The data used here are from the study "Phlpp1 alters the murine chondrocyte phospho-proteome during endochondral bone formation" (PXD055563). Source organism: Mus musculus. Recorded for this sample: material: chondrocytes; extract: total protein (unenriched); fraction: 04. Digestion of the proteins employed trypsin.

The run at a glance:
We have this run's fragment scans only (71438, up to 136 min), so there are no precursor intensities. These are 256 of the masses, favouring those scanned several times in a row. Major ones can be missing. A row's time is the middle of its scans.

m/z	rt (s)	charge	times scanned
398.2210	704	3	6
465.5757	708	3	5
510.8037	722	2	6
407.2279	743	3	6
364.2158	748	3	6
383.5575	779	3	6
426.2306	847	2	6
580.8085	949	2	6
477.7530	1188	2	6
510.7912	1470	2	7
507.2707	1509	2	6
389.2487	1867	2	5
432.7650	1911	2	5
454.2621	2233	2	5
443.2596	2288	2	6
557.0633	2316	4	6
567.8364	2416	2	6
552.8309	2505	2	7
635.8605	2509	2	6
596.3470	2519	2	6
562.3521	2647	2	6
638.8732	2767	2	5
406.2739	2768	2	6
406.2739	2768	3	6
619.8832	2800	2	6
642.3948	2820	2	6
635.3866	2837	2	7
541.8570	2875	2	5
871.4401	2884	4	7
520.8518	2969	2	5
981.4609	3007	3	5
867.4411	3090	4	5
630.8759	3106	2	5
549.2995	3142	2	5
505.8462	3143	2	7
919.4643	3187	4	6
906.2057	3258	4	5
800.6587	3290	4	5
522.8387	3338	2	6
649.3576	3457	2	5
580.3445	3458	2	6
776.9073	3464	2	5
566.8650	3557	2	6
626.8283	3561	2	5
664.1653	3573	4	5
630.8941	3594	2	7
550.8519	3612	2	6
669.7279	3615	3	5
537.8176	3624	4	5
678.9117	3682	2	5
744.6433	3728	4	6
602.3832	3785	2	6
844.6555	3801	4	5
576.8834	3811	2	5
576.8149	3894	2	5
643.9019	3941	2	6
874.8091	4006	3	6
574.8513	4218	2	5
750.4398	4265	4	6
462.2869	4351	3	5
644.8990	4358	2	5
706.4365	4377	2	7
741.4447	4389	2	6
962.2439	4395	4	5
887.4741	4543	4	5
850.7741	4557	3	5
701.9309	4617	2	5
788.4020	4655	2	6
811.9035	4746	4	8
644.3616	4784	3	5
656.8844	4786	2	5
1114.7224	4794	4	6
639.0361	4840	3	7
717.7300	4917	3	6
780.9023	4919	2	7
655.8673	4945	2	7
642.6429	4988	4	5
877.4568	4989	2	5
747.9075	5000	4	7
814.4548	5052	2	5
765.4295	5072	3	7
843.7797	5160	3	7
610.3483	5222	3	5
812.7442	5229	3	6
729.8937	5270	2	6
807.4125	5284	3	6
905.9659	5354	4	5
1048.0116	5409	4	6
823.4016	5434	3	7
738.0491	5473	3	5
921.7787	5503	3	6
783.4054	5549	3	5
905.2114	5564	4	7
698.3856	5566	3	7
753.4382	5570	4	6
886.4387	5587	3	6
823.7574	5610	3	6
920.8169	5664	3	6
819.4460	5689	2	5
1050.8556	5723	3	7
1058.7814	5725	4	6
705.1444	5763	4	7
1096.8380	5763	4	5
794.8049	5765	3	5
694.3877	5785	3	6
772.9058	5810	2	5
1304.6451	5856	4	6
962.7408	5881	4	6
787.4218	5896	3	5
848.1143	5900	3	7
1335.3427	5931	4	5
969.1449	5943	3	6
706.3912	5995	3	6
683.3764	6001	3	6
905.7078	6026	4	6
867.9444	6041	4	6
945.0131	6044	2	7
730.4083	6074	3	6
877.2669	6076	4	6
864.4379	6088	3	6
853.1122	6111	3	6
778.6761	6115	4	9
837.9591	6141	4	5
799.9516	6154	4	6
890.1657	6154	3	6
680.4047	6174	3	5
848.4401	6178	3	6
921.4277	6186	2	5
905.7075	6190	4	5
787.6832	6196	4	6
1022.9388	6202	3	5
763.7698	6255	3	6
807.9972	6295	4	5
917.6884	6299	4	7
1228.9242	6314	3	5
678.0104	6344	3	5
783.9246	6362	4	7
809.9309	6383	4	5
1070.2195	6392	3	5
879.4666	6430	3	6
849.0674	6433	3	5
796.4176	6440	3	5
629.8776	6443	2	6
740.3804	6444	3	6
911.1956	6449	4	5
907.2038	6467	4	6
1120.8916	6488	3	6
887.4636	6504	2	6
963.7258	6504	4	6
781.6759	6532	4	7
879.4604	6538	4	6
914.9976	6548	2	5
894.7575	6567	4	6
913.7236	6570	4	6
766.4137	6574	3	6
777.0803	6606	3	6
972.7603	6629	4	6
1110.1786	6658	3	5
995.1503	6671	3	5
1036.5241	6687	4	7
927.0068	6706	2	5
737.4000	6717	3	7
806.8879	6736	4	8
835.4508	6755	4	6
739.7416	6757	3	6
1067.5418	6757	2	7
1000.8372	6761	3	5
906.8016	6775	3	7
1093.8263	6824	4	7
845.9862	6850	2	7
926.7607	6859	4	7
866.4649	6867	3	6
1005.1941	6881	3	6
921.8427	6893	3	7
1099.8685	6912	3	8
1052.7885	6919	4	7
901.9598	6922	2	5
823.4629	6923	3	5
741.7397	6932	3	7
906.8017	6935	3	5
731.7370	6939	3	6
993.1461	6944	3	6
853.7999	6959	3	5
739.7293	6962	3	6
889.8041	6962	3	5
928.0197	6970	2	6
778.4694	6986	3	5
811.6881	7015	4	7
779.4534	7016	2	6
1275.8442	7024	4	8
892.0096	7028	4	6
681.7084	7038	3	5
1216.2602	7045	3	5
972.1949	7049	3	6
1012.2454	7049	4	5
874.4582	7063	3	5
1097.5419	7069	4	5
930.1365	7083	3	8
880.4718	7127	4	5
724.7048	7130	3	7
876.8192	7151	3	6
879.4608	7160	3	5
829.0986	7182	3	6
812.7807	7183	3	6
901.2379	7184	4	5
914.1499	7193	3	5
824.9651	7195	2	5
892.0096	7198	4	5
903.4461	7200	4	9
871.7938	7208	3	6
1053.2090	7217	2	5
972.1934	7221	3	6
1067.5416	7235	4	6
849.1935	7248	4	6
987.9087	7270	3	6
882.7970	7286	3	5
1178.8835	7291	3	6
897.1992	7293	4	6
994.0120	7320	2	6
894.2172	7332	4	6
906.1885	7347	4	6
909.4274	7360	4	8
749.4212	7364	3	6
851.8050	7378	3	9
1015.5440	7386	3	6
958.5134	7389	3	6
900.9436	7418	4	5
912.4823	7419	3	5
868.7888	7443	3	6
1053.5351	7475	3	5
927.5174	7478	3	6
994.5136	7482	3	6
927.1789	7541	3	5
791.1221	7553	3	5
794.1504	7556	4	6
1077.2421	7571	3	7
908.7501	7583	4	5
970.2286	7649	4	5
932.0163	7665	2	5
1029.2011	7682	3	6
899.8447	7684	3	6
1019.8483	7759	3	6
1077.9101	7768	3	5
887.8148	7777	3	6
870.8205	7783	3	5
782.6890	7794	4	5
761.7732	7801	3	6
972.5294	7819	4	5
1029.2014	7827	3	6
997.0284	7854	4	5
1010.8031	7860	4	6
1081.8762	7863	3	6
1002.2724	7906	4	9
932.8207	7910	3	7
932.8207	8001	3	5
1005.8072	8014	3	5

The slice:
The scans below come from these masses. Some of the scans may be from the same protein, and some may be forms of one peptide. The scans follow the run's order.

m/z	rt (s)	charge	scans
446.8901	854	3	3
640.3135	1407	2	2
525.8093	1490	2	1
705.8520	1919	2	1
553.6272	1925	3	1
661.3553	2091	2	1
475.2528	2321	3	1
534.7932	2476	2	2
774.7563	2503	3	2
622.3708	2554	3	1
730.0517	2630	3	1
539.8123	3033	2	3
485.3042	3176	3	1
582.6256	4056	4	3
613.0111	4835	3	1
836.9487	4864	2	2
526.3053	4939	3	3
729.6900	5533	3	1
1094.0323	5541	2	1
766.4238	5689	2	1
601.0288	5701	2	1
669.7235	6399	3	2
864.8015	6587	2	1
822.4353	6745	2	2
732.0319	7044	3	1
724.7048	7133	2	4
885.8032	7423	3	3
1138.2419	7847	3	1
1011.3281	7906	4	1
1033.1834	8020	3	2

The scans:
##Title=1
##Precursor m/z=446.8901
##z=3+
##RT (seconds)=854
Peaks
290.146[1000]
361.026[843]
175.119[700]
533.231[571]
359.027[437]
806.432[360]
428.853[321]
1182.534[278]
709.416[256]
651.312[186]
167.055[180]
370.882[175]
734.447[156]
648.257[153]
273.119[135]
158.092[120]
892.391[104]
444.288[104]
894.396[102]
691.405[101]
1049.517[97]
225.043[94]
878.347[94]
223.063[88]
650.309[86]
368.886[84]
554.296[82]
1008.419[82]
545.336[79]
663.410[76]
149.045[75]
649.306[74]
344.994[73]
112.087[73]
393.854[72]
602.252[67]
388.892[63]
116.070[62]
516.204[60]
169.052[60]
Annotated peaks: 112.087 = Imm-R-NH3, 158.092 = y1-NH3, 175.119 = y1, 273.119 = y2-NH3, 290.146 = y2, 516.204 = y5-NH3, 533.231 = y5, 545.336 = b2-NH3, 648.257 = y6, 663.410 = a3, 691.405 = b3, 806.432 = b4, 878.347 = y8, 1049.517 = b7
Peptide: [TMTpro]-RTEN[Deamidated]GADDR
Match confidence: 99%
Next best: none
Protein: Ashwin (Q922M7)

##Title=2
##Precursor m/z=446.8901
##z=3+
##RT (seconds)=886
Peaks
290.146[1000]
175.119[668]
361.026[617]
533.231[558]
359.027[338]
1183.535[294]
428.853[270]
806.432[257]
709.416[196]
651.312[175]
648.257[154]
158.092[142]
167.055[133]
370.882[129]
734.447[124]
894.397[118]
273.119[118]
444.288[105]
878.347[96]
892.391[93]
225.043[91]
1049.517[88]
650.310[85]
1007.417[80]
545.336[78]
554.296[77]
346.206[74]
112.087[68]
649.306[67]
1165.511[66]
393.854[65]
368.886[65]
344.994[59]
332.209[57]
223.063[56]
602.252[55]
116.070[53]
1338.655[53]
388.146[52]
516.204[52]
The same precursor as scan 1. Shared peaks include that scan's b4, b7, y1, y2, y5, y6 and y8.
Annotated peaks: 112.087 = Imm-R-NH3, 158.092 = y1-NH3, 175.119 = y1, 273.119 = y2-NH3, 290.146 = y2, 346.206 = b3++, 388.146 = y3-NH3, 516.204 = y5-NH3, 533.231 = y5, 545.336 = b2-NH3, 648.257 = y6, 806.432 = b4, 878.347 = y8, 1049.517 = b7, 1338.655 = precursor
Peptide: [TMTpro]-RTEN[Deamidated]GADDR
Match confidence: 99%
Next best: none
Protein: Ashwin (Q922M7)

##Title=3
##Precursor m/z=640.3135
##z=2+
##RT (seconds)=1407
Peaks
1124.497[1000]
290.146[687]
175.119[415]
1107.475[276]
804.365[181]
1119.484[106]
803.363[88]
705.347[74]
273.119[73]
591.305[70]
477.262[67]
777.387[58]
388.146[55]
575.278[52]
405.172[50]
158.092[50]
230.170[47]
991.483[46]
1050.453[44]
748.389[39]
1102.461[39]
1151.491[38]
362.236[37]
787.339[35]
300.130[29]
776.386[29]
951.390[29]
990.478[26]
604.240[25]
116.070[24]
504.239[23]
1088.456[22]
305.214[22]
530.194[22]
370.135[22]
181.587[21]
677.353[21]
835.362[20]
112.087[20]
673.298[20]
Annotated peaks: 112.087 = Imm-R-NH3, 158.092 = y1-NH3, 175.119 = y1, 273.119 = y2-NH3, 290.146 = y2, 300.130 = NNA internal, 305.214 = whole tag, 362.236 = b1, 388.146 = y3-NH3, 405.172 = y3, 477.262 = b2, 504.239 = y4, 575.278 = y5, 591.305 = b3, 677.353 = a4, 705.347 = b4, 748.389 = a5, 776.386 = b5, 803.363 = y7, 990.478 = b7
Peptide: [TMTpro]-GDNNAVDDR
Match confidence: 99%
Next best: none
Protein: Signal peptidase complex catalytic subunit SEC11A (Sec11a, Q9R0P6)

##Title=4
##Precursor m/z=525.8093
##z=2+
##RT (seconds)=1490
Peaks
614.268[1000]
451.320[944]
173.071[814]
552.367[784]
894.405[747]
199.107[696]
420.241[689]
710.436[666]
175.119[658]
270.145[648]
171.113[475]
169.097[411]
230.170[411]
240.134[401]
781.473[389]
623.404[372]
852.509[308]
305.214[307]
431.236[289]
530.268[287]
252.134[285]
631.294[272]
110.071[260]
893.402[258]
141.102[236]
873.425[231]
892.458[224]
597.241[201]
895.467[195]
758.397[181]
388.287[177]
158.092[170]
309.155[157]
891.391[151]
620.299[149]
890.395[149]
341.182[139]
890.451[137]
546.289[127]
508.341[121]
Annotated peaks: 171.113 = a2, 199.107 = b2, 240.134 = PAA internal, 252.134 = b3-H2O, 270.145 = b3, 305.214 = whole tag, 341.182 = b4, 451.320 = y1, 552.367 = y2, 623.404 = y3, 710.436 = y4, 781.473 = y5, 852.509 = y6
Peptide: TPAASATK[TMTpro]
Match confidence: 99%
Next best: none
Protein: Nucleolus and neural progenitor protein (Nepro, Q8R2U2)

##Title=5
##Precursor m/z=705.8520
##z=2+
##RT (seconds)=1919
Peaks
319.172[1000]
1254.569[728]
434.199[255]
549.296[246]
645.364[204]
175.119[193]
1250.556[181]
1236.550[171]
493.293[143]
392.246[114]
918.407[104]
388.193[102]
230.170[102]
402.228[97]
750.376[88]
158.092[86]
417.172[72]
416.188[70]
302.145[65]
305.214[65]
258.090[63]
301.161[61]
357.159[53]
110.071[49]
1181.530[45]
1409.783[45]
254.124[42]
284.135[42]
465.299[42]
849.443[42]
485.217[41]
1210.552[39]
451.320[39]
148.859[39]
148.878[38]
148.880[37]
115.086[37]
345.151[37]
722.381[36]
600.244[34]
Annotated peaks: 158.092 = y1-NH3, 175.119 = y1, 258.090 = PC[Carbamidomethyl] internal, 301.161 = y3-H2O, 302.145 = y3-NH3, 305.214 = whole tag, 319.172 = y3, 357.159 = PC[Carbamidomethyl]V internal, 392.246 = b1, 416.188 = y4-H2O, 417.172 = y4-NH3, 434.199 = y4, 465.299 = a2, 485.217 = PC[Carbamidomethyl]VQ internal, 493.293 = b2, 600.244 = PC[Carbamidomethyl]VQN[Deamidated] internal, 722.381 = a4, 750.376 = b4, 849.443 = b5, 918.407 = y8
Peptide: [TMTpro]-STPC[Carbamidomethyl]VQN[Deamidated]GSR
Match confidence: 99%
Next best: none
Protein: Myotubularin-related protein 10 (Mtmr10, Q7TPM9)

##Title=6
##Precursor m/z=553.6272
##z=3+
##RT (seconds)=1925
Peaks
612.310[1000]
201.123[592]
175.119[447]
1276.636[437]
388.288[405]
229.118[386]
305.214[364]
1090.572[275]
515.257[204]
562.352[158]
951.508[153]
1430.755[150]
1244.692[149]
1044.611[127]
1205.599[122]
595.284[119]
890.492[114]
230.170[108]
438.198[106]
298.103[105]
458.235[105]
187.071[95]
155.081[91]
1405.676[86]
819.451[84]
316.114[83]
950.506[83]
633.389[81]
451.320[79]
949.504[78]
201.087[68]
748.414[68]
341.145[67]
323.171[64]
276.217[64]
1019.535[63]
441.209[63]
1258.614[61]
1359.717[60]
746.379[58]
Annotated peaks: 155.081 = PG internal, 175.119 = y1, 187.071 = AD internal, 201.087 = EA internal, 201.123 = a2, 229.118 = b2, 298.103 = EAD-H2O internal, 305.214 = whole tag, 316.114 = EAD internal, 323.171 = PGPA internal, 341.145 = GPAD internal, 438.198 = PGPAD internal, 441.209 = y4-NH3, 458.235 = y4, 515.257 = y5, 562.352 = EK[TMTpro] internal, 595.284 = y6-NH3, 612.310 = y6, 633.389 = AEK[TMTpro] internal, 748.414 = DAEK[TMTpro] internal, 1044.611 = y7, 1244.692 = y9, 1359.717 = y10, 1430.755 = y11
Peptide: VEADAEK[TMTpro]PGPADR
Match confidence: 99%
Next best: none
Protein: Rho guanine nucleotide exchange factor 1 (Arhgef1, Q61210)

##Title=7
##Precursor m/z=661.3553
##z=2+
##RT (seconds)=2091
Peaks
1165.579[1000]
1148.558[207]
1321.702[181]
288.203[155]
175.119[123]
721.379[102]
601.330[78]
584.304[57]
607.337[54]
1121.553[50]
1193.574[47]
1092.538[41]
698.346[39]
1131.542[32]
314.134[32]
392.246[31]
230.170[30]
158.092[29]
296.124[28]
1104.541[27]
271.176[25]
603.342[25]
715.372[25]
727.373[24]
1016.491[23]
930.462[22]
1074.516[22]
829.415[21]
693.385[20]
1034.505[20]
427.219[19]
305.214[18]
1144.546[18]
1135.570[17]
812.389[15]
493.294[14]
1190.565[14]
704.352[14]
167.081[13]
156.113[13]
Annotated peaks: 158.092 = y1-NH3, 175.119 = y1, 271.176 = y2-NH3, 288.203 = y2, 296.124 = PSE-H2O internal, 305.214 = whole tag, 314.134 = PSE internal, 392.246 = b1, 427.219 = PSEL internal, 493.294 = b2, 584.304 = y5-NH3, 601.330 = y5, 607.337 = b3, 693.385 = a4, 698.346 = y6-NH3, 704.352 = b4-NH3, 715.372 = y6, 721.379 = b4, 812.389 = y7-NH3, 829.415 = y7, 930.462 = y8, 1016.491 = b7-H2O, 1034.505 = b7, 1321.702 = precursor
Peptide: [TMTpro]-STNNPSELR
Match confidence: 99%
Next best: none
Protein: COP9 signalosome complex subunit 3 (Cops3, O88543)

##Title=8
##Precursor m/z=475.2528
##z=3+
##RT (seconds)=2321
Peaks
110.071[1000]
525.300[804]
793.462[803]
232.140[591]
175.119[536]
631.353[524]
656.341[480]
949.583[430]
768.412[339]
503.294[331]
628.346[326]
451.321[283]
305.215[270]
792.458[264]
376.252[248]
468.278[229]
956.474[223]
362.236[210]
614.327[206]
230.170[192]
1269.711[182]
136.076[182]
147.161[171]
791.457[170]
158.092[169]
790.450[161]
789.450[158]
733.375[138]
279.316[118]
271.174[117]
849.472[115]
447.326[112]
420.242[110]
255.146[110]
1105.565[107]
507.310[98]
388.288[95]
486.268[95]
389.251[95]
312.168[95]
Annotated peaks: 110.071 = Imm-H, 136.076 = Imm-Y, 158.092 = y1-NH3, 175.119 = y1, 271.174 = y2-NH3, 305.215 = whole tag, 389.251 = y3, 468.278 = b1, 486.268 = y4-NH3, 503.294 = y4, 525.300 = b2, 614.327 = y5-NH3, 628.346 = a3, 631.353 = y5, 656.341 = b3, 768.412 = y6, 956.474 = y8
Peptide: [TMTpro]-YGMHQNTLR
Match confidence: 99%
Next best: none
Protein: 60S ribosomal export protein NMD3 (Nmd3, Q99L48)

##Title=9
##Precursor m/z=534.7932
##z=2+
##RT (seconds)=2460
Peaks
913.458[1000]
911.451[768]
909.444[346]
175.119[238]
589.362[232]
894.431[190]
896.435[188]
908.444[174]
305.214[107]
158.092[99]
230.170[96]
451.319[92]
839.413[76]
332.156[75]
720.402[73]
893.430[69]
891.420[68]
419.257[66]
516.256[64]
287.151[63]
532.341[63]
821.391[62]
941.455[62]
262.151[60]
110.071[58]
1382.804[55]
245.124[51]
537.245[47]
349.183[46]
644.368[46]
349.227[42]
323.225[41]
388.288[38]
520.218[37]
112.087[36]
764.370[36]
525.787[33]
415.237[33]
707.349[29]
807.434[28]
Annotated peaks: 112.087 = Imm-R-NH3, 158.092 = y1-NH3, 175.119 = y1, 245.124 = y2-NH3, 262.151 = y2, 305.214 = whole tag, 332.156 = y3-NH3, 349.183 = y3, 419.257 = b2, 520.218 = y5-NH3, 525.787 = precursor-H2O++, 532.341 = b3, 537.245 = y5, 589.362 = b4, 707.349 = y7, 720.402 = b5, 807.434 = b6
Peptide: [TMTpro]-GGLGMSSR
Match confidence: 99%
Next best: none
Protein: Rho guanine nucleotide exchange factor 1 (Arhgef1, Q61210)

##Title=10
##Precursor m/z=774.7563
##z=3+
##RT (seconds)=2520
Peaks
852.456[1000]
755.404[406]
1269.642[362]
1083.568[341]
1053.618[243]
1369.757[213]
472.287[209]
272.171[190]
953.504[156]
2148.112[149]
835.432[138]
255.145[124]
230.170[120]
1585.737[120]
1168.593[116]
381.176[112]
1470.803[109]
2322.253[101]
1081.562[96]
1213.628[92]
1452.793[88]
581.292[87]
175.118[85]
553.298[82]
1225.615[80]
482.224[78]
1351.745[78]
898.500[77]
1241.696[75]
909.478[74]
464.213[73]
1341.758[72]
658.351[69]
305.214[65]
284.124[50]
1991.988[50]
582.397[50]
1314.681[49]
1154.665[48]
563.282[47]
Annotated peaks: 175.118 = y1, 255.145 = y2-NH3, 272.171 = y2, 284.124 = PGE internal, 305.214 = whole tag, 381.176 = PPGE internal, 472.287 = y4, 482.224 = PPGET internal, 581.292 = PPGETV internal, 658.351 = y6, 755.404 = y7, 835.432 = y8-NH3, 852.456 = y8, 953.504 = y9, 1053.618 = b4, 1081.562 = y10, 1154.665 = b5, 1168.593 = y11, 1241.696 = b6, 1269.642 = y12, 1341.758 = a7, 1351.745 = b7-H2O, 1369.757 = b7, 1452.793 = b8-H2O, 1470.803 = b8, 1585.737 = y15, 2322.253 = precursor
Peptide: [TMTpro]-K[TMTpro]SNDTSQTPPGETVPR
Match confidence: 99%
Next best: none
Protein: Calpastatin (Cast, P51125)

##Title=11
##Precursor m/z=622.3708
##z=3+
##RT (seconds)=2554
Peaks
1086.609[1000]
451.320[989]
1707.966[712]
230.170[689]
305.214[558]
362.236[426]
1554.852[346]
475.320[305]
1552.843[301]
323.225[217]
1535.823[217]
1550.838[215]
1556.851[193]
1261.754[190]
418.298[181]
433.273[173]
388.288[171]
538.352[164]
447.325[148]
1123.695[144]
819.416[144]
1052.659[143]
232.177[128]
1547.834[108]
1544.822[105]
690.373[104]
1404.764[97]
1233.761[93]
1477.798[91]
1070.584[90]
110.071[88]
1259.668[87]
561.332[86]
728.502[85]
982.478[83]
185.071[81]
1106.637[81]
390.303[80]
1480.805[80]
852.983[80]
Annotated peaks: 305.214 = whole tag, 433.273 = b1, 451.320 = y1, 561.332 = b2, 690.373 = b3, 819.416 = b4, 982.478 = b5
Peptide: [TMTpro]-QQEEYK[TMTpro]K[TMTpro]
Match confidence: 99%
Next best: none
Protein: Ubiquitin-like modifier-activating enzyme 5 (Uba5, Q8VE47)

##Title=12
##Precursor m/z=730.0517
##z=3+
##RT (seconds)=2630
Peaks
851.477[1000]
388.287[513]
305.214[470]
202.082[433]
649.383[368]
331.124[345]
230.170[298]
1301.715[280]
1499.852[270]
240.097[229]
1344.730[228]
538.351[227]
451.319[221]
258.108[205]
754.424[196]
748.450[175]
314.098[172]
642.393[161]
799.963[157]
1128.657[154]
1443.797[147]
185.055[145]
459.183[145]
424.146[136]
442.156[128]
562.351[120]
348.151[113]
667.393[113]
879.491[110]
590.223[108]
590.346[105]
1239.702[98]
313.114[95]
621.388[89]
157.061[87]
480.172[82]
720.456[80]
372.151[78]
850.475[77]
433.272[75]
Annotated peaks: 185.055 = b2-NH3, 202.082 = b2, 240.097 = EQ-H2O internal, 258.108 = EQ internal, 305.214 = whole tag, 313.114 = b3-H2O, 314.098 = b3-NH3, 331.124 = b3, 372.151 = NEQ internal, 442.156 = b4-NH3, 451.319 = y1, 459.183 = b4, 538.351 = y2, 562.351 = EK[TMTpro] internal, 590.223 = b5, 642.393 = y6++, 649.383 = y3-H2O, 667.393 = y3, 748.450 = VSEK[TMTpro] internal, 754.424 = y4, 799.963 = y9++, 851.477 = y5, 1499.852 = y8
Peptide: SNEQMVSEK[TMTpro]PSESK[TMTpro]
Match confidence: 99%
Next best: none
Protein: Calpastatin (Cast, P51125)

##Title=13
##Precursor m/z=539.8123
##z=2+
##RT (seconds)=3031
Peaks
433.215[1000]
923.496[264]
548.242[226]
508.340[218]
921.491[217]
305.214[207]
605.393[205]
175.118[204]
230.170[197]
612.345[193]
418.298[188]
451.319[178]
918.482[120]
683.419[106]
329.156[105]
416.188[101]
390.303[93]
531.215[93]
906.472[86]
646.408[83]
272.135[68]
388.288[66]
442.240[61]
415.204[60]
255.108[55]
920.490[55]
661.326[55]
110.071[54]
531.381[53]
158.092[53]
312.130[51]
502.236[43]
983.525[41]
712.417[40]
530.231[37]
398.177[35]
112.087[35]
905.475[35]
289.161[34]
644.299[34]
Annotated peaks: 112.087 = Imm-R-NH3, 158.092 = y1-NH3, 175.118 = y1, 272.135 = y3-NH3, 289.161 = y3, 305.214 = whole tag, 390.303 = a1, 415.204 = y5-H2O, 416.188 = y5-NH3, 418.298 = b1, 433.215 = y5, 530.231 = y6-H2O, 531.215 = y6-NH3, 531.381 = b2, 548.242 = y6, 644.299 = y7-NH3, 646.408 = b3, 661.326 = y7
Peptide: [TMTpro]-LLDGSGGR
Match confidence: 75%
Next best: another sequence or form (25%)

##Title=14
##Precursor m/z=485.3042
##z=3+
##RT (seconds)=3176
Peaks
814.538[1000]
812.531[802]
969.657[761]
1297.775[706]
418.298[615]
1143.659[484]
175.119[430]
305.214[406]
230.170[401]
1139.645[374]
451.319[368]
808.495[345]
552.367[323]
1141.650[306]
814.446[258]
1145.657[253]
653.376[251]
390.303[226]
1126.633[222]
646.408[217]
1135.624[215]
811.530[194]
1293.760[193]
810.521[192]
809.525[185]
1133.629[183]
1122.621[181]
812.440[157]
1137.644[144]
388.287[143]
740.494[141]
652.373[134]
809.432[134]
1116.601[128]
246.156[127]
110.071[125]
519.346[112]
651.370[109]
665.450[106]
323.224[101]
Annotated peaks: 175.119 = y1, 305.214 = whole tag, 390.303 = a1, 418.298 = b1, 646.408 = b3, 808.495 = y4
Peptide: [TMTpro]-ILDSNK[TMTpro]R
Match confidence: 75%
Next best: another sequence or form (25%)
Protein: Transportin-1 (Tnpo1, Q8BFY9), if the peptide is right

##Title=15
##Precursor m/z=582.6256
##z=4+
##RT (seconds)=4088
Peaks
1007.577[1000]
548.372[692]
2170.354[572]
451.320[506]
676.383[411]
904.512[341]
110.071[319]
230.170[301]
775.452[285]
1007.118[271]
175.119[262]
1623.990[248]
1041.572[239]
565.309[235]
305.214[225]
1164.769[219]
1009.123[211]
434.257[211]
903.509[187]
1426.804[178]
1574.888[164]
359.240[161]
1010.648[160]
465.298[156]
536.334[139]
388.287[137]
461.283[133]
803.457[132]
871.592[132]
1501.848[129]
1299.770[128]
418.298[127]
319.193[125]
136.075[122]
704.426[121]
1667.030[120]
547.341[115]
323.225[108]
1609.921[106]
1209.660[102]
Annotated peaks: 305.214 = whole tag, 451.320 = y1, 548.372 = y2, 871.592 = y5, 1007.577 = b4-NH3, 1667.030 = b7
Peptide: [TMTpro]-DK[TMTpro]DGK[TMTpro]PLLPK[TMTpro]
Match confidence: 90%
Next best: none
Protein: Calpastatin (Cast, P51125)

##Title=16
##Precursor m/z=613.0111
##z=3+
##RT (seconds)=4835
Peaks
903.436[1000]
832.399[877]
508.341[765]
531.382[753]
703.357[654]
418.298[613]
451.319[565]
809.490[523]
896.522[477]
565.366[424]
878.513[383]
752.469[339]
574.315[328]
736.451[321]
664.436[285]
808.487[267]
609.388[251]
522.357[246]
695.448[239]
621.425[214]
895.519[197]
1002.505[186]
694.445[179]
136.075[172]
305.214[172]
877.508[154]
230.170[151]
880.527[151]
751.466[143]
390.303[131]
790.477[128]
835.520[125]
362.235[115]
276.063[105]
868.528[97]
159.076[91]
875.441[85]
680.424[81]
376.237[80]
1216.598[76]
Annotated peaks: 305.214 = whole tag, 362.235 = b1, 451.319 = y1, 508.341 = y2, 574.315 = b3, 621.425 = y3, 703.357 = b4, 736.451 = y4, 832.399 = b5, 835.520 = y5, 875.441 = a6, 903.436 = b6, 1002.505 = b7, 1216.598 = b9
Peptide: [TMTpro]-GPDEEAVVDLGK[TMTpro]
Match confidence: 99%
Next best: none
Protein: Sodium bicarbonate cotransporter 3 (Slc4a7, Q8BTY2)
Apparently also in the isolation window: [TMTpro]-LFVSGAC[Carbamidomethyl]DASAK[TMTpro], charge 3, m/z 612.01; its peaks: 522.357 = y2, 565.366 = b2, 609.388 = y3, 664.436 = b3, 680.424 = y4, 751.466 = b4, 808.487 = b5

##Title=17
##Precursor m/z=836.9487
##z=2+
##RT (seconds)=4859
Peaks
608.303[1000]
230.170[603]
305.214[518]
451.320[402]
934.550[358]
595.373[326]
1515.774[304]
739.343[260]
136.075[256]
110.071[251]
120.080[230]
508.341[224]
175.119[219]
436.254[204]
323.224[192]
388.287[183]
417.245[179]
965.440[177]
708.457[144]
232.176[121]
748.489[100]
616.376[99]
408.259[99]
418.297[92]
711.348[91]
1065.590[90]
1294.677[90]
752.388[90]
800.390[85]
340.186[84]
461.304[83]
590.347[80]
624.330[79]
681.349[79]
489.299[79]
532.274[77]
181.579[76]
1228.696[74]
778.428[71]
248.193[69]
Annotated peaks: 305.214 = whole tag, 340.186 = PEL internal, 408.259 = a1, 436.254 = b1, 451.320 = y1, 508.341 = y2, 595.373 = y3, 608.303 = b3, 708.457 = y4, 711.348 = a4, 739.343 = b4, 934.550 = y6, 965.440 = b6, 1065.590 = y7
Peptide: [TMTpro]-MGDMPELSGK[TMTpro]
Match confidence: 99%
Next best: none
Protein: Upstream-binding protein 1 (Ubp1, Q811S7)

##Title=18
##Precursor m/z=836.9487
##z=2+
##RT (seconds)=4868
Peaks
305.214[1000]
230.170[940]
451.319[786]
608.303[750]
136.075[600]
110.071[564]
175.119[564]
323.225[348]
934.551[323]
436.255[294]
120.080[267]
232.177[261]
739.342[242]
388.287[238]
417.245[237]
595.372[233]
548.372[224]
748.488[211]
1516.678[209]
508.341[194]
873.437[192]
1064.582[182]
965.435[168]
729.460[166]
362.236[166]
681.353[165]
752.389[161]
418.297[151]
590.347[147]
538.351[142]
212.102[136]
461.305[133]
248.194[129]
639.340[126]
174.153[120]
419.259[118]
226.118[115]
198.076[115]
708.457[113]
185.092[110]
Same precursor as scan 17 and at about the same time. Shared peaks include scan 17's b3, b4, b6, y1, y2, y3, y4 and y6.
Annotated peaks: 305.214 = whole tag, 436.255 = b1, 451.319 = y1, 508.341 = y2, 595.372 = y3, 608.303 = b3, 708.457 = y4, 739.342 = b4, 934.551 = y6, 965.435 = b6
Peptide: [TMTpro]-MGDMPELSGK[TMTpro]
Match confidence: 99%
Next best: none
Protein: Upstream-binding protein 1 (Ubp1, Q811S7)

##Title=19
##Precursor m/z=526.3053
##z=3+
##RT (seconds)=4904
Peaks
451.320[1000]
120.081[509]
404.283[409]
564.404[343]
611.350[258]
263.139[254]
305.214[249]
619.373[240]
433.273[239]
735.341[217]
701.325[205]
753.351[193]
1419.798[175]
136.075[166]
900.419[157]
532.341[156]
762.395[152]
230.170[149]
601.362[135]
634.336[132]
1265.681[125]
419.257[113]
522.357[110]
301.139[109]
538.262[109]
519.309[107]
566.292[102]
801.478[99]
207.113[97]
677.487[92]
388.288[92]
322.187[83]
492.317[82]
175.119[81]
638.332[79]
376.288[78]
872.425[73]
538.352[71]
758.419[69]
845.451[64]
Annotated peaks: 120.081 = Imm-F, 305.214 = whole tag, 433.273 = b1, 451.320 = y1, 532.341 = b2, 601.362 = b3-H2O, 611.350 = y2, 619.373 = b3, 758.419 = y3, 801.478 = b5-H2O, 845.451 = y4
Peptide: [TMTpro]-QVSISFC[Carbamidomethyl]K[TMTpro]
Match confidence: 99%
Next best: none
Protein: 60S ribosomal export protein NMD3 (Nmd3, Q99L48)

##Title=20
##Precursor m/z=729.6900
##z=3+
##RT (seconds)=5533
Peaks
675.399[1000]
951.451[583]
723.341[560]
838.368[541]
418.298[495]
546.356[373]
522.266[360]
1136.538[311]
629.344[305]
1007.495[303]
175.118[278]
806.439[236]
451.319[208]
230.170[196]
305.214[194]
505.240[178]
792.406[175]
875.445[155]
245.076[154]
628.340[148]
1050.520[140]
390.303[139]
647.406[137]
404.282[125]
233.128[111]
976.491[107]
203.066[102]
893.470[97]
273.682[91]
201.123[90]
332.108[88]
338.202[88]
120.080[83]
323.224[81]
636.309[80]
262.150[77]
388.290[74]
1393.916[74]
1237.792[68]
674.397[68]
Annotated peaks: 175.118 = y1, 203.066 = SD internal, 245.076 = DE internal, 262.150 = y2, 305.214 = whole tag, 332.108 = SDE internal, 390.303 = a1, 418.298 = b1, 505.240 = y4-NH3, 522.266 = y4, 546.356 = b2, 636.309 = y5, 647.406 = a3, 675.399 = b3, 723.341 = y6, 806.439 = b4, 838.368 = y7, 893.470 = b5, 951.451 = y8, 1050.520 = y9
Peptide: [TMTpro]-IQEMSDEVLDSNPYSR
Match confidence: 99%
Next best: none
Protein: Ubiquitin-like modifier-activating enzyme 5 (Uba5, Q8VE47)

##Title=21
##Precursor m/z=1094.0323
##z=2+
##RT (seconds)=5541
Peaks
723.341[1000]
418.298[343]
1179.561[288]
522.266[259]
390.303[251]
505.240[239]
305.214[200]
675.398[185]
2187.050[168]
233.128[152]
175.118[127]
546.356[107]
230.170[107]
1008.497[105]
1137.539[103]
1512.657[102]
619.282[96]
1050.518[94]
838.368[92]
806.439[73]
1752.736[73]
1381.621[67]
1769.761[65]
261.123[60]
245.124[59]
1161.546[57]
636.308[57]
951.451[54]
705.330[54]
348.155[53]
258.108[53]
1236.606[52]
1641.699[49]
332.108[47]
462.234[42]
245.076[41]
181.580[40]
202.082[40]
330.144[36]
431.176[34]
Same neutral mass as scan 20, in a different charge state and at about the same time. Shared peaks include scan 20's b4, y1, y4, y5, y6, y7, y8 and y9.
Annotated peaks: 175.118 = y1, 202.082 = SN internal, 233.128 = PY-CO internal, 245.076 = DE internal, 245.124 = y2-NH3, 258.108 = QE internal, 261.123 = PY internal, 305.214 = whole tag, 330.144 = PYS-H2O internal, 332.108 = SDE internal, 348.155 = PYS internal, 390.303 = a1, 418.298 = b1, 431.176 = SDEV internal, 505.240 = y4-NH3, 522.266 = y4, 546.356 = b2, 619.282 = y5-NH3, 636.308 = y5, 675.398 = b3, 705.330 = y6-H2O, 723.341 = y6, 806.439 = b4, 838.368 = y7, 951.451 = y8, 1008.497 = b6, 1050.518 = y9, 1137.539 = b7, 1161.546 = y10-H2O, 1179.561 = y10, 1236.606 = b8, 1381.621 = y12, 1512.657 = y13, 1641.699 = y14, 1752.736 = y15-NH3, 1769.761 = y15, 2187.050 = precursor
Peptide: [TMTpro]-IQEMSDEVLDSNPYSR
Match confidence: 99%
Next best: none
Protein: Ubiquitin-like modifier-activating enzyme 5 (Uba5, Q8VE47)

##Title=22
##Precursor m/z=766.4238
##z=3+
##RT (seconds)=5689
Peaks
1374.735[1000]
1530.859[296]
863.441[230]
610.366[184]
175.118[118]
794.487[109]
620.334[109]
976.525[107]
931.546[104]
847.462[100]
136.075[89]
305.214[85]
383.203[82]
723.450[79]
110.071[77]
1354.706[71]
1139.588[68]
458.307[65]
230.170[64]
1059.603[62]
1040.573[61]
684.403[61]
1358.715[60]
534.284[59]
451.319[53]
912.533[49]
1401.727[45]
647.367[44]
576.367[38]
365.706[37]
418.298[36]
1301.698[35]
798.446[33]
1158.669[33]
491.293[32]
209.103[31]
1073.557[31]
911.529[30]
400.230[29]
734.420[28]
Annotated peaks: 110.071 = Imm-H, 136.075 = Imm-Y, 175.118 = y1, 305.214 = whole tag, 383.203 = y3-NH3, 400.230 = y3, 534.284 = b2, 610.366 = y5, 647.367 = b3, 723.450 = y6, 794.487 = y7, 863.441 = b5, 931.546 = y8, 976.525 = b6, 1059.603 = y9, 1139.588 = b7, 1158.669 = y10
Peptide: [TMTpro]-DNLTDLYVQHAIPLPQR
Match confidence: 99%
Next best: none
Protein: Ashwin (Q922M7)
Apparently also in the isolation window: [TMTpro]-WELNPEIVAR, charge 2, m/z 765.93; its peaks: 458.307 = y4, 620.334 = b2, 684.403 = y6, 798.446 = y7, 847.462 = b4, 911.529 = y8, 1040.573 = y9, 1073.557 = b6

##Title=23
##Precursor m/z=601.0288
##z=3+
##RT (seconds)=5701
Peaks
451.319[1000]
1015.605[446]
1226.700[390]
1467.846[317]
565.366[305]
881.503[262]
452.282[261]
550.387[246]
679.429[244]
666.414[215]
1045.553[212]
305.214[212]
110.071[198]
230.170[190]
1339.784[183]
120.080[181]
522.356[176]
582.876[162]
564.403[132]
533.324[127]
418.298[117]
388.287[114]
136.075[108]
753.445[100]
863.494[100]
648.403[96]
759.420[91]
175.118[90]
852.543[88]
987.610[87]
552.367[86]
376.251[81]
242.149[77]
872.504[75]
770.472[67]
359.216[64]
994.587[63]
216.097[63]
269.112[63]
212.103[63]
Annotated peaks: 120.080 = Imm-F, 216.097 = SQ internal, 242.149 = QL internal, 305.214 = whole tag, 451.319 = y1, 452.282 = b1, 550.387 = y2, 565.366 = b2, 648.403 = b3-H2O, 666.414 = b3, 679.429 = y3, 753.445 = b4, 863.494 = b5-H2O, 881.503 = b5, 994.587 = b6
Peptide: [TMTpro]-FLTSQLQEVK[TMTpro]
Match confidence: 99%
Next best: none
Protein: Golgin subfamily A member 1 (Golga1, Q9CW79)

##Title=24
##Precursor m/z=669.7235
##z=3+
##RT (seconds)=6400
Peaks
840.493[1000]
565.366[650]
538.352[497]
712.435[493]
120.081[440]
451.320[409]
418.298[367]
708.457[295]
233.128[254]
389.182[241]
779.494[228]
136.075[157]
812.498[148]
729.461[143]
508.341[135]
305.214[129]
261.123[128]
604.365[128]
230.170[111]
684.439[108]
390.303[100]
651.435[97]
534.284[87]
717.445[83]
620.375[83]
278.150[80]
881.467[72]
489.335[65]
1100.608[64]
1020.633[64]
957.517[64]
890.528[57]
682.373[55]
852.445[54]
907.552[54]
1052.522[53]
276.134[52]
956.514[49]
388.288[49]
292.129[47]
Annotated peaks: 120.081 = Imm-F, 136.075 = Imm-Y, 233.128 = PY-CO internal, 261.123 = PY internal, 276.134 = FQ internal, 292.129 = YQ internal, 305.214 = whole tag, 389.182 = QPY internal, 390.303 = a1, 418.298 = b1, 451.320 = y1, 538.352 = y2, 565.366 = b2, 651.435 = y3, 684.439 = a3, 708.457 = y4, 712.435 = b3, 779.494 = y5, 812.498 = a4, 840.493 = b4, 890.528 = y6-NH3, 907.552 = y6, 1100.608 = b6
Peptide: [TMTpro]-LFFQPYQAGLSK[TMTpro]
Match confidence: 99%
Next best: none
Protein: Ubiquitin-like modifier-activating enzyme 5 (Uba5, Q8VE47)

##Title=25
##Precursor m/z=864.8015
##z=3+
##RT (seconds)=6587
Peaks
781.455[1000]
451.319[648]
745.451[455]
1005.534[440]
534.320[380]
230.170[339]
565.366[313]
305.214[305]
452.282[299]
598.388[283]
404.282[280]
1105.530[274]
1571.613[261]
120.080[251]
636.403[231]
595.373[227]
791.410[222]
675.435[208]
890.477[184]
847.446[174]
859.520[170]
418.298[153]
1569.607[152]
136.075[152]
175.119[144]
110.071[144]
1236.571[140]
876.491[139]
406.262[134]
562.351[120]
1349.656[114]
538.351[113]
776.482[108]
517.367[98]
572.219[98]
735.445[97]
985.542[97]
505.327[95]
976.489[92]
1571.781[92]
Annotated peaks: 175.119 = y1, 305.214 = whole tag, 404.282 = b1, 505.327 = b2, 562.351 = b3, 675.435 = b4, 776.482 = b5, 781.455 = y7, 859.520 = b6-H2O
Peptide: [TMTpro]-VTGLTTSTTELTWDPPVLAER isolated at M+1
Match confidence: 90%
Next best: none
Protein: Receptor-type tyrosine-protein phosphatase F (Ptprf, A2A8L5)

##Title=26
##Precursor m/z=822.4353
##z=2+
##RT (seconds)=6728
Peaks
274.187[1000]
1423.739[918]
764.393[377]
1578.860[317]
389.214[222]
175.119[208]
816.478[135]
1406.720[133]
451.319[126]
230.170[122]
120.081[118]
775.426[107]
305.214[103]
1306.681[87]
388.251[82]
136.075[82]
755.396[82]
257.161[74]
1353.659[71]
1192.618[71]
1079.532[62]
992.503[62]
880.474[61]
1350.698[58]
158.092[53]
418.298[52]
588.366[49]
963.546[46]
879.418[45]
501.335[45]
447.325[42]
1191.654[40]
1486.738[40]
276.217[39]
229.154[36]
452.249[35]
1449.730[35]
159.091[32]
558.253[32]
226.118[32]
Annotated peaks: 120.081 = Imm-F, 158.092 = y1-NH3, 175.119 = y1, 257.161 = y2-NH3, 274.187 = y2, 305.214 = whole tag, 389.214 = y3, 452.249 = b1, 501.335 = b2-CH4SO, 588.366 = b3-CH4SO, 764.393 = y6, 816.478 = b5-CH4SO, 879.418 = y7, 880.474 = b5, 963.546 = b6-CH4SO, 992.503 = y8, 1079.532 = y9, 1191.654 = b8-CH4SO, 1192.618 = y10, 1306.681 = b9-CH4SO
Peptide: [TMTpro]-M[Oxidation]LSLDFLDDVR
Match confidence: 99%
Next best: none
Protein: Signal peptidase complex catalytic subunit SEC11A (Sec11a, Q9R0P6)

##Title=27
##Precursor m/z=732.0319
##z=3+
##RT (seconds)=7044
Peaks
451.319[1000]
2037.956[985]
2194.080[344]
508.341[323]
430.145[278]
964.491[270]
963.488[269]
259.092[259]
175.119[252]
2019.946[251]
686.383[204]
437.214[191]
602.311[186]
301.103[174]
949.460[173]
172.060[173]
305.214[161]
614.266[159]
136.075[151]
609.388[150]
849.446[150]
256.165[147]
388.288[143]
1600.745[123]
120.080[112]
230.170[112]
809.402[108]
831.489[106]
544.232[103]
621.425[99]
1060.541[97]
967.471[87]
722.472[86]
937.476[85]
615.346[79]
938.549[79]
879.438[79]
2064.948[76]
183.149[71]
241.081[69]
Annotated peaks: 120.080 = Imm-F, 175.119 = y1, 305.214 = whole tag, 437.214 = y3, 937.476 = b6, 2019.946 = b16, 2194.080 = precursor
Peptide: [TMTpro]-SLSESELIGELSADFDR and a sodium ion in place of a proton (+21.982 Da), position not fixed by the fragments
Match confidence: 35%
Next best: another sequence or form (65%)
Protein: Calpastatin (Cast, P51125), if the peptide is right

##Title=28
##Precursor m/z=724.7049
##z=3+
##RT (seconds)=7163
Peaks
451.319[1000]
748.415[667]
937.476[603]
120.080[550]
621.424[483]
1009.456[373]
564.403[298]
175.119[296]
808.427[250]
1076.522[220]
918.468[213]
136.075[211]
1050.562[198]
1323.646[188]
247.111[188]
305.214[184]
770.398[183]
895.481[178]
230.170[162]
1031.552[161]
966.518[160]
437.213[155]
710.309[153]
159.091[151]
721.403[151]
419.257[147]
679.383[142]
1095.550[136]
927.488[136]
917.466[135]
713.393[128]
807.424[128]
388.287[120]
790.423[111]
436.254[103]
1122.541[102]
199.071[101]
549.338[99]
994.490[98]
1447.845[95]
Annotated peaks: 120.080 = Imm-F, 175.119 = y1, 305.214 = whole tag, 437.213 = y3, 710.309 = y6, 721.403 = b4, 790.423 = b5-H2O, 937.476 = b6, 1009.456 = y9, 1050.562 = b7, 1122.541 = y10
Peptide: [TMTpro]-SLSESELIGELSADFDR
Match confidence: 99%
Next best: none
Protein: Calpastatin (Cast, P51125)

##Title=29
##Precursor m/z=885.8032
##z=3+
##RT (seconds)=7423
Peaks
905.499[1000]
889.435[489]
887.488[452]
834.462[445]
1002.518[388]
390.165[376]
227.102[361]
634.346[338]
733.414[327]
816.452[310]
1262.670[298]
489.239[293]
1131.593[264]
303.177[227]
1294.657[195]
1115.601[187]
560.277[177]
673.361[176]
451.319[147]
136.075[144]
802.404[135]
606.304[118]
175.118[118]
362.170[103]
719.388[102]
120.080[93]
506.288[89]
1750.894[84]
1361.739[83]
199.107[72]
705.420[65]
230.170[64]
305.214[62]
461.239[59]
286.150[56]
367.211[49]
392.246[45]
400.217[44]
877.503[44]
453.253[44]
Annotated peaks: 120.080 = Imm-F, 136.075 = Imm-Y, 175.118 = y1, 199.107 = PE-CO internal, 227.102 = PE internal, 286.150 = y2-NH3, 303.177 = y2, 305.214 = whole tag, 390.165 = PEY internal, 392.246 = b1, 400.217 = QVTA internal, 489.239 = y4, 506.288 = b2, 560.277 = y5, 634.346 = b3, 673.361 = y6, 705.420 = a4, 733.414 = b4, 802.404 = y7, 816.452 = b5-H2O, 834.462 = b5, 877.503 = a6, 887.488 = b6-H2O, 889.435 = y8, 905.499 = b6, 1002.518 = y9, 1115.601 = y10, 1131.593 = b8, 1262.670 = y11, 1294.657 = b9, 1361.739 = y12, 1750.894 = y15
Peptide: [TMTpro]-SNQVTAPEYVFLISELAGEQR
Match confidence: 99%
Next best: none
Protein: Protein strawberry notch homolog 1 (Sbno1, Q689Z5)

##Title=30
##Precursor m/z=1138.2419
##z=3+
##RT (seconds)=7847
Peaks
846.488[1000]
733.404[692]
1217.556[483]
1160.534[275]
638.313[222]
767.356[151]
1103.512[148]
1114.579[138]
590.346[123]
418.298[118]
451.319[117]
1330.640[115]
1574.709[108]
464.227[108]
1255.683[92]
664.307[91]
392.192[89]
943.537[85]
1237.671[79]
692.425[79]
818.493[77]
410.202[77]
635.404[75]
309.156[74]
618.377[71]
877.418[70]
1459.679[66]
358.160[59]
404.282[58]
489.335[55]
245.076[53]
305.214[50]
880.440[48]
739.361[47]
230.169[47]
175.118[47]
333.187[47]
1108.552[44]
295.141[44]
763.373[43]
Annotated peaks: 175.118 = y1, 245.076 = ED internal, 305.214 = whole tag, 309.156 = PPN internal, 333.187 = y3, 358.160 = EDL internal, 410.202 = PPNT internal, 418.298 = b1, 464.227 = y4, 489.335 = b2, 618.377 = b3, 638.313 = PPNTLD internal, 664.307 = y6, 733.404 = b4, 763.373 = y7, 818.493 = a5, 846.488 = b5, 877.418 = y8, 943.537 = b6, 1103.512 = y10, 1160.534 = y11, 1217.556 = y12, 1237.671 = b9-H2O, 1255.683 = b9, 1330.640 = y13, 1459.679 = y14, 1574.709 = y15
Peptide: [TMTpro]-LAEDLPPNTLDELIDELGGPENVAEMTGR
Match confidence: 99%
Next best: none
Protein: Protein strawberry notch homolog 1 (Sbno1, Q689Z5)

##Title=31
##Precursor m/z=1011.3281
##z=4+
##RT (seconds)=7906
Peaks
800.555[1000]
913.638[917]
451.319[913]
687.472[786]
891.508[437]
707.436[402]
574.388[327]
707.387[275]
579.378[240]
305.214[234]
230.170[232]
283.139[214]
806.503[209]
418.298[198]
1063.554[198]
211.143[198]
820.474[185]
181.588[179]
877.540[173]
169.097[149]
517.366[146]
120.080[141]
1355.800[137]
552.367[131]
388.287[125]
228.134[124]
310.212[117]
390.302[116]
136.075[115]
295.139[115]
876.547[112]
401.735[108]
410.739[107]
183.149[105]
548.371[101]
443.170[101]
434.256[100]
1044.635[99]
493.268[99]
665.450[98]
Annotated peaks: 169.097 = PA internal, 183.149 = IP-CO internal, 211.143 = IP internal, 228.134 = NL internal, 283.139 = PAN internal, 305.214 = whole tag, 310.212 = PLV internal, 390.302 = a1, 418.298 = b1, 443.170 = PANC[Carbamidomethyl] internal, 451.319 = y1, 517.366 = b2, 574.388 = b3, 579.378 = y2, 687.472 = b4, 707.436 = y3, 800.555 = b5, 806.503 = y4, 877.540 = y5, 913.638 = b6, 1355.800 = b10
Peptide: [TMTpro]-IVGLIIPANC[Carbamidomethyl]VSPLVNLLSTSDQSQQLAVQQK[TMTpro]
Match confidence: 90%
Next best: none
Protein: Protein strawberry notch homolog 1 (Sbno1, Q689Z5)

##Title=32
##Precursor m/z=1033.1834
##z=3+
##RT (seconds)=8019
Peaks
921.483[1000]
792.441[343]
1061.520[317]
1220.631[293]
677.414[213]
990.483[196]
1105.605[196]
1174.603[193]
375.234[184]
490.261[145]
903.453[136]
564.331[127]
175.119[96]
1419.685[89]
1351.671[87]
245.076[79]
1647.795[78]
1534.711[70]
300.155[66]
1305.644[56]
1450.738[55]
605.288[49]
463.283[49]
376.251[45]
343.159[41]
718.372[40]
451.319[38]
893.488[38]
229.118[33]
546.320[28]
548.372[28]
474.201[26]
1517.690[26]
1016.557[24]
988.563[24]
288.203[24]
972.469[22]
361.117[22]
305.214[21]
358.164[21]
Annotated peaks: 175.119 = y1, 229.118 = LD internal, 245.076 = DE internal, 288.203 = y2, 300.155 = IAD internal, 305.214 = whole tag, 343.159 = LDN internal, 361.117 = DNM internal, 375.234 = y3, 376.251 = b1, 463.283 = b2, 474.201 = LDNM internal, 490.261 = y4, 546.320 = b3-H2O, 564.331 = b3, 605.288 = y5, 677.414 = b4, 718.372 = y6, 792.441 = b5, 893.488 = a6, 903.453 = y8, 921.483 = b6, 972.469 = y9-H2O, 990.483 = y9, 1016.557 = b7-H2O, 1061.520 = y10, 1105.605 = b8, 1174.603 = y11, 1220.631 = b9, 1305.644 = y12, 1351.671 = b10, 1419.685 = y13, 1450.738 = b11, 1517.690 = y14-NH3, 1534.711 = y14, 1647.795 = y15
Peptide: [TMTpro]-ASTLDEIADMVLDNMIASGQLDDSIR
Match confidence: 99%
Next best: none
Protein: Sodium bicarbonate cotransporter 3 (Slc4a7, Q8BTY2)

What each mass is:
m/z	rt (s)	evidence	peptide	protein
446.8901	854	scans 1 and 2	[TMTpro]-RTEN[Deamidated]GADDR	Ashwin (Q922M7)
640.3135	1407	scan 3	[TMTpro]-GDNNAVDDR	Sec11a
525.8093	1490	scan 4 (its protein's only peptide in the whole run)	TPAASATK[TMTpro]	Nepro (rests on one peptide)
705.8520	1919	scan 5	[TMTpro]-STPC[Carbamidomethyl]VQN[Deamidated]GSR	Mtmr10
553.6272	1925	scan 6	VEADAEK[TMTpro]PGPADR	Arhgef1
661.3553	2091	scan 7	[TMTpro]-STNNPSELR	Cops3
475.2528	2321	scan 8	[TMTpro]-YGMHQNTLR	Nmd3
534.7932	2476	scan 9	[TMTpro]-GGLGMSSR	Arhgef1
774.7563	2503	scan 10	[TMTpro]-K[TMTpro]SNDTSQTPPGETVPR	Cast
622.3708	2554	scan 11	[TMTpro]-QQEEYK[TMTpro]K[TMTpro]	Uba5
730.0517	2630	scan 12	SNEQMVSEK[TMTpro]PSESK[TMTpro]	Cast
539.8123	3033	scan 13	[TMTpro]-LLDGSGGR (uncertain)	-
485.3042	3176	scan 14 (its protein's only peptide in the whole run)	[TMTpro]-ILDSNK[TMTpro]R (uncertain)	Tnpo1, if the peptide is right (rests on one peptide)
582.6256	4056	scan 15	[TMTpro]-DK[TMTpro]DGK[TMTpro]PLLPK[TMTpro]	Cast
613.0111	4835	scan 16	[TMTpro]-GPDEEAVVDLGK[TMTpro]	Slc4a7
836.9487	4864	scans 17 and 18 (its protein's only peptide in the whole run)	[TMTpro]-MGDMPELSGK[TMTpro]	Ubp1 (rests on one peptide)
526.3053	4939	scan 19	[TMTpro]-QVSISFC[Carbamidomethyl]K[TMTpro]	Nmd3
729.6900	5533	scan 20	[TMTpro]-IQEMSDEVLDSNPYSR	Uba5
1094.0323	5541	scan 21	[TMTpro]-IQEMSDEVLDSNPYSR	Uba5
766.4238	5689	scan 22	[TMTpro]-DNLTDLYVQHAIPLPQR	Ashwin (Q922M7)
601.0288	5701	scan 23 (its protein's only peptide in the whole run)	[TMTpro]-FLTSQLQEVK[TMTpro]	Golga1 (rests on one peptide)
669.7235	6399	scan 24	[TMTpro]-LFFQPYQAGLSK[TMTpro]	Uba5
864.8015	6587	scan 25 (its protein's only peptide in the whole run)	[TMTpro]-VTGLTTSTTELTWDPPVLAER isolated at M+1	Ptprf (rests on one peptide)
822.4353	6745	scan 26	[TMTpro]-M[Oxidation]LSLDFLDDVR	Sec11a
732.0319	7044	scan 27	[TMTpro]-SLSESELIGELSADFDR and a sodium ion in place of a proton (+21.982 Da), position not fixed by the fragments (only a guess)	Cast, if the peptide is right
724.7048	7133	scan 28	[TMTpro]-SLSESELIGELSADFDR	Cast
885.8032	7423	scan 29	[TMTpro]-SNQVTAPEYVFLISELAGEQR	Sbno1
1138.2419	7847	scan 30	[TMTpro]-LAEDLPPNTLDELIDELGGPENVAEMTGR	Sbno1
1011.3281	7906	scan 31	[TMTpro]-IVGLIIPANC[Carbamidomethyl]VSPLVNLLSTSDQSQQLAVQQK[TMTpro]	Sbno1
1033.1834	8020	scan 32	[TMTpro]-ASTLDEIADMVLDNMIASGQLDDSIR	Slc4a7

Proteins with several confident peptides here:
- Scans 1, 2 and 22: 2 peptides of Ashwin (Q922M7). These scans cover residues 47-63 and 117-125 of its 232 residues.
- Scans 3 and 26: 2 peptides of Signal peptidase complex catalytic subunit SEC11A (Sec11a, Q9R0P6). These scans cover residues 1-11 and 115-123 of its 179 residues.
- Scans 6 and 9: 2 peptides of Rho guanine nucleotide exchange factor 1 (Arhgef1, Q61210). These scans cover residues 287-299 and 301-308 of its 920 residues.
- Scans 8 and 19: 2 peptides of 60S ribosomal export protein NMD3 (Nmd3, Q99L48). These scans cover residues 49-56 and 179-187 of its 503 residues.
- Scans 10, 12, 15 and 28: 4 peptides of Calpastatin (Cast, P51125). These scans cover residues 165-178, 442-458, 472-487 and 566-575 of its 788 residues. Scan 27 may belong here too.
- Scans 11, 20, 21 and 24: 3 peptides of Ubiquitin-like modifier-activating enzyme 5 (Uba5, Q8VE47). These scans cover residues 38-53, 114-125 and 309-315 of its 403 residues.
- Scans 16 and 32: 2 peptides of Sodium bicarbonate cotransporter 3 (Slc4a7, Q8BTY2). These scans cover residues 17-28 and 185-210 of its 1034 residues.
- Scans 29, 30 and 31: 3 peptides of Protein strawberry notch homolog 1 (Sbno1, Q689Z5). These scans cover residues 862-890, 981-1001 and 1342-1373 of its 1390 residues.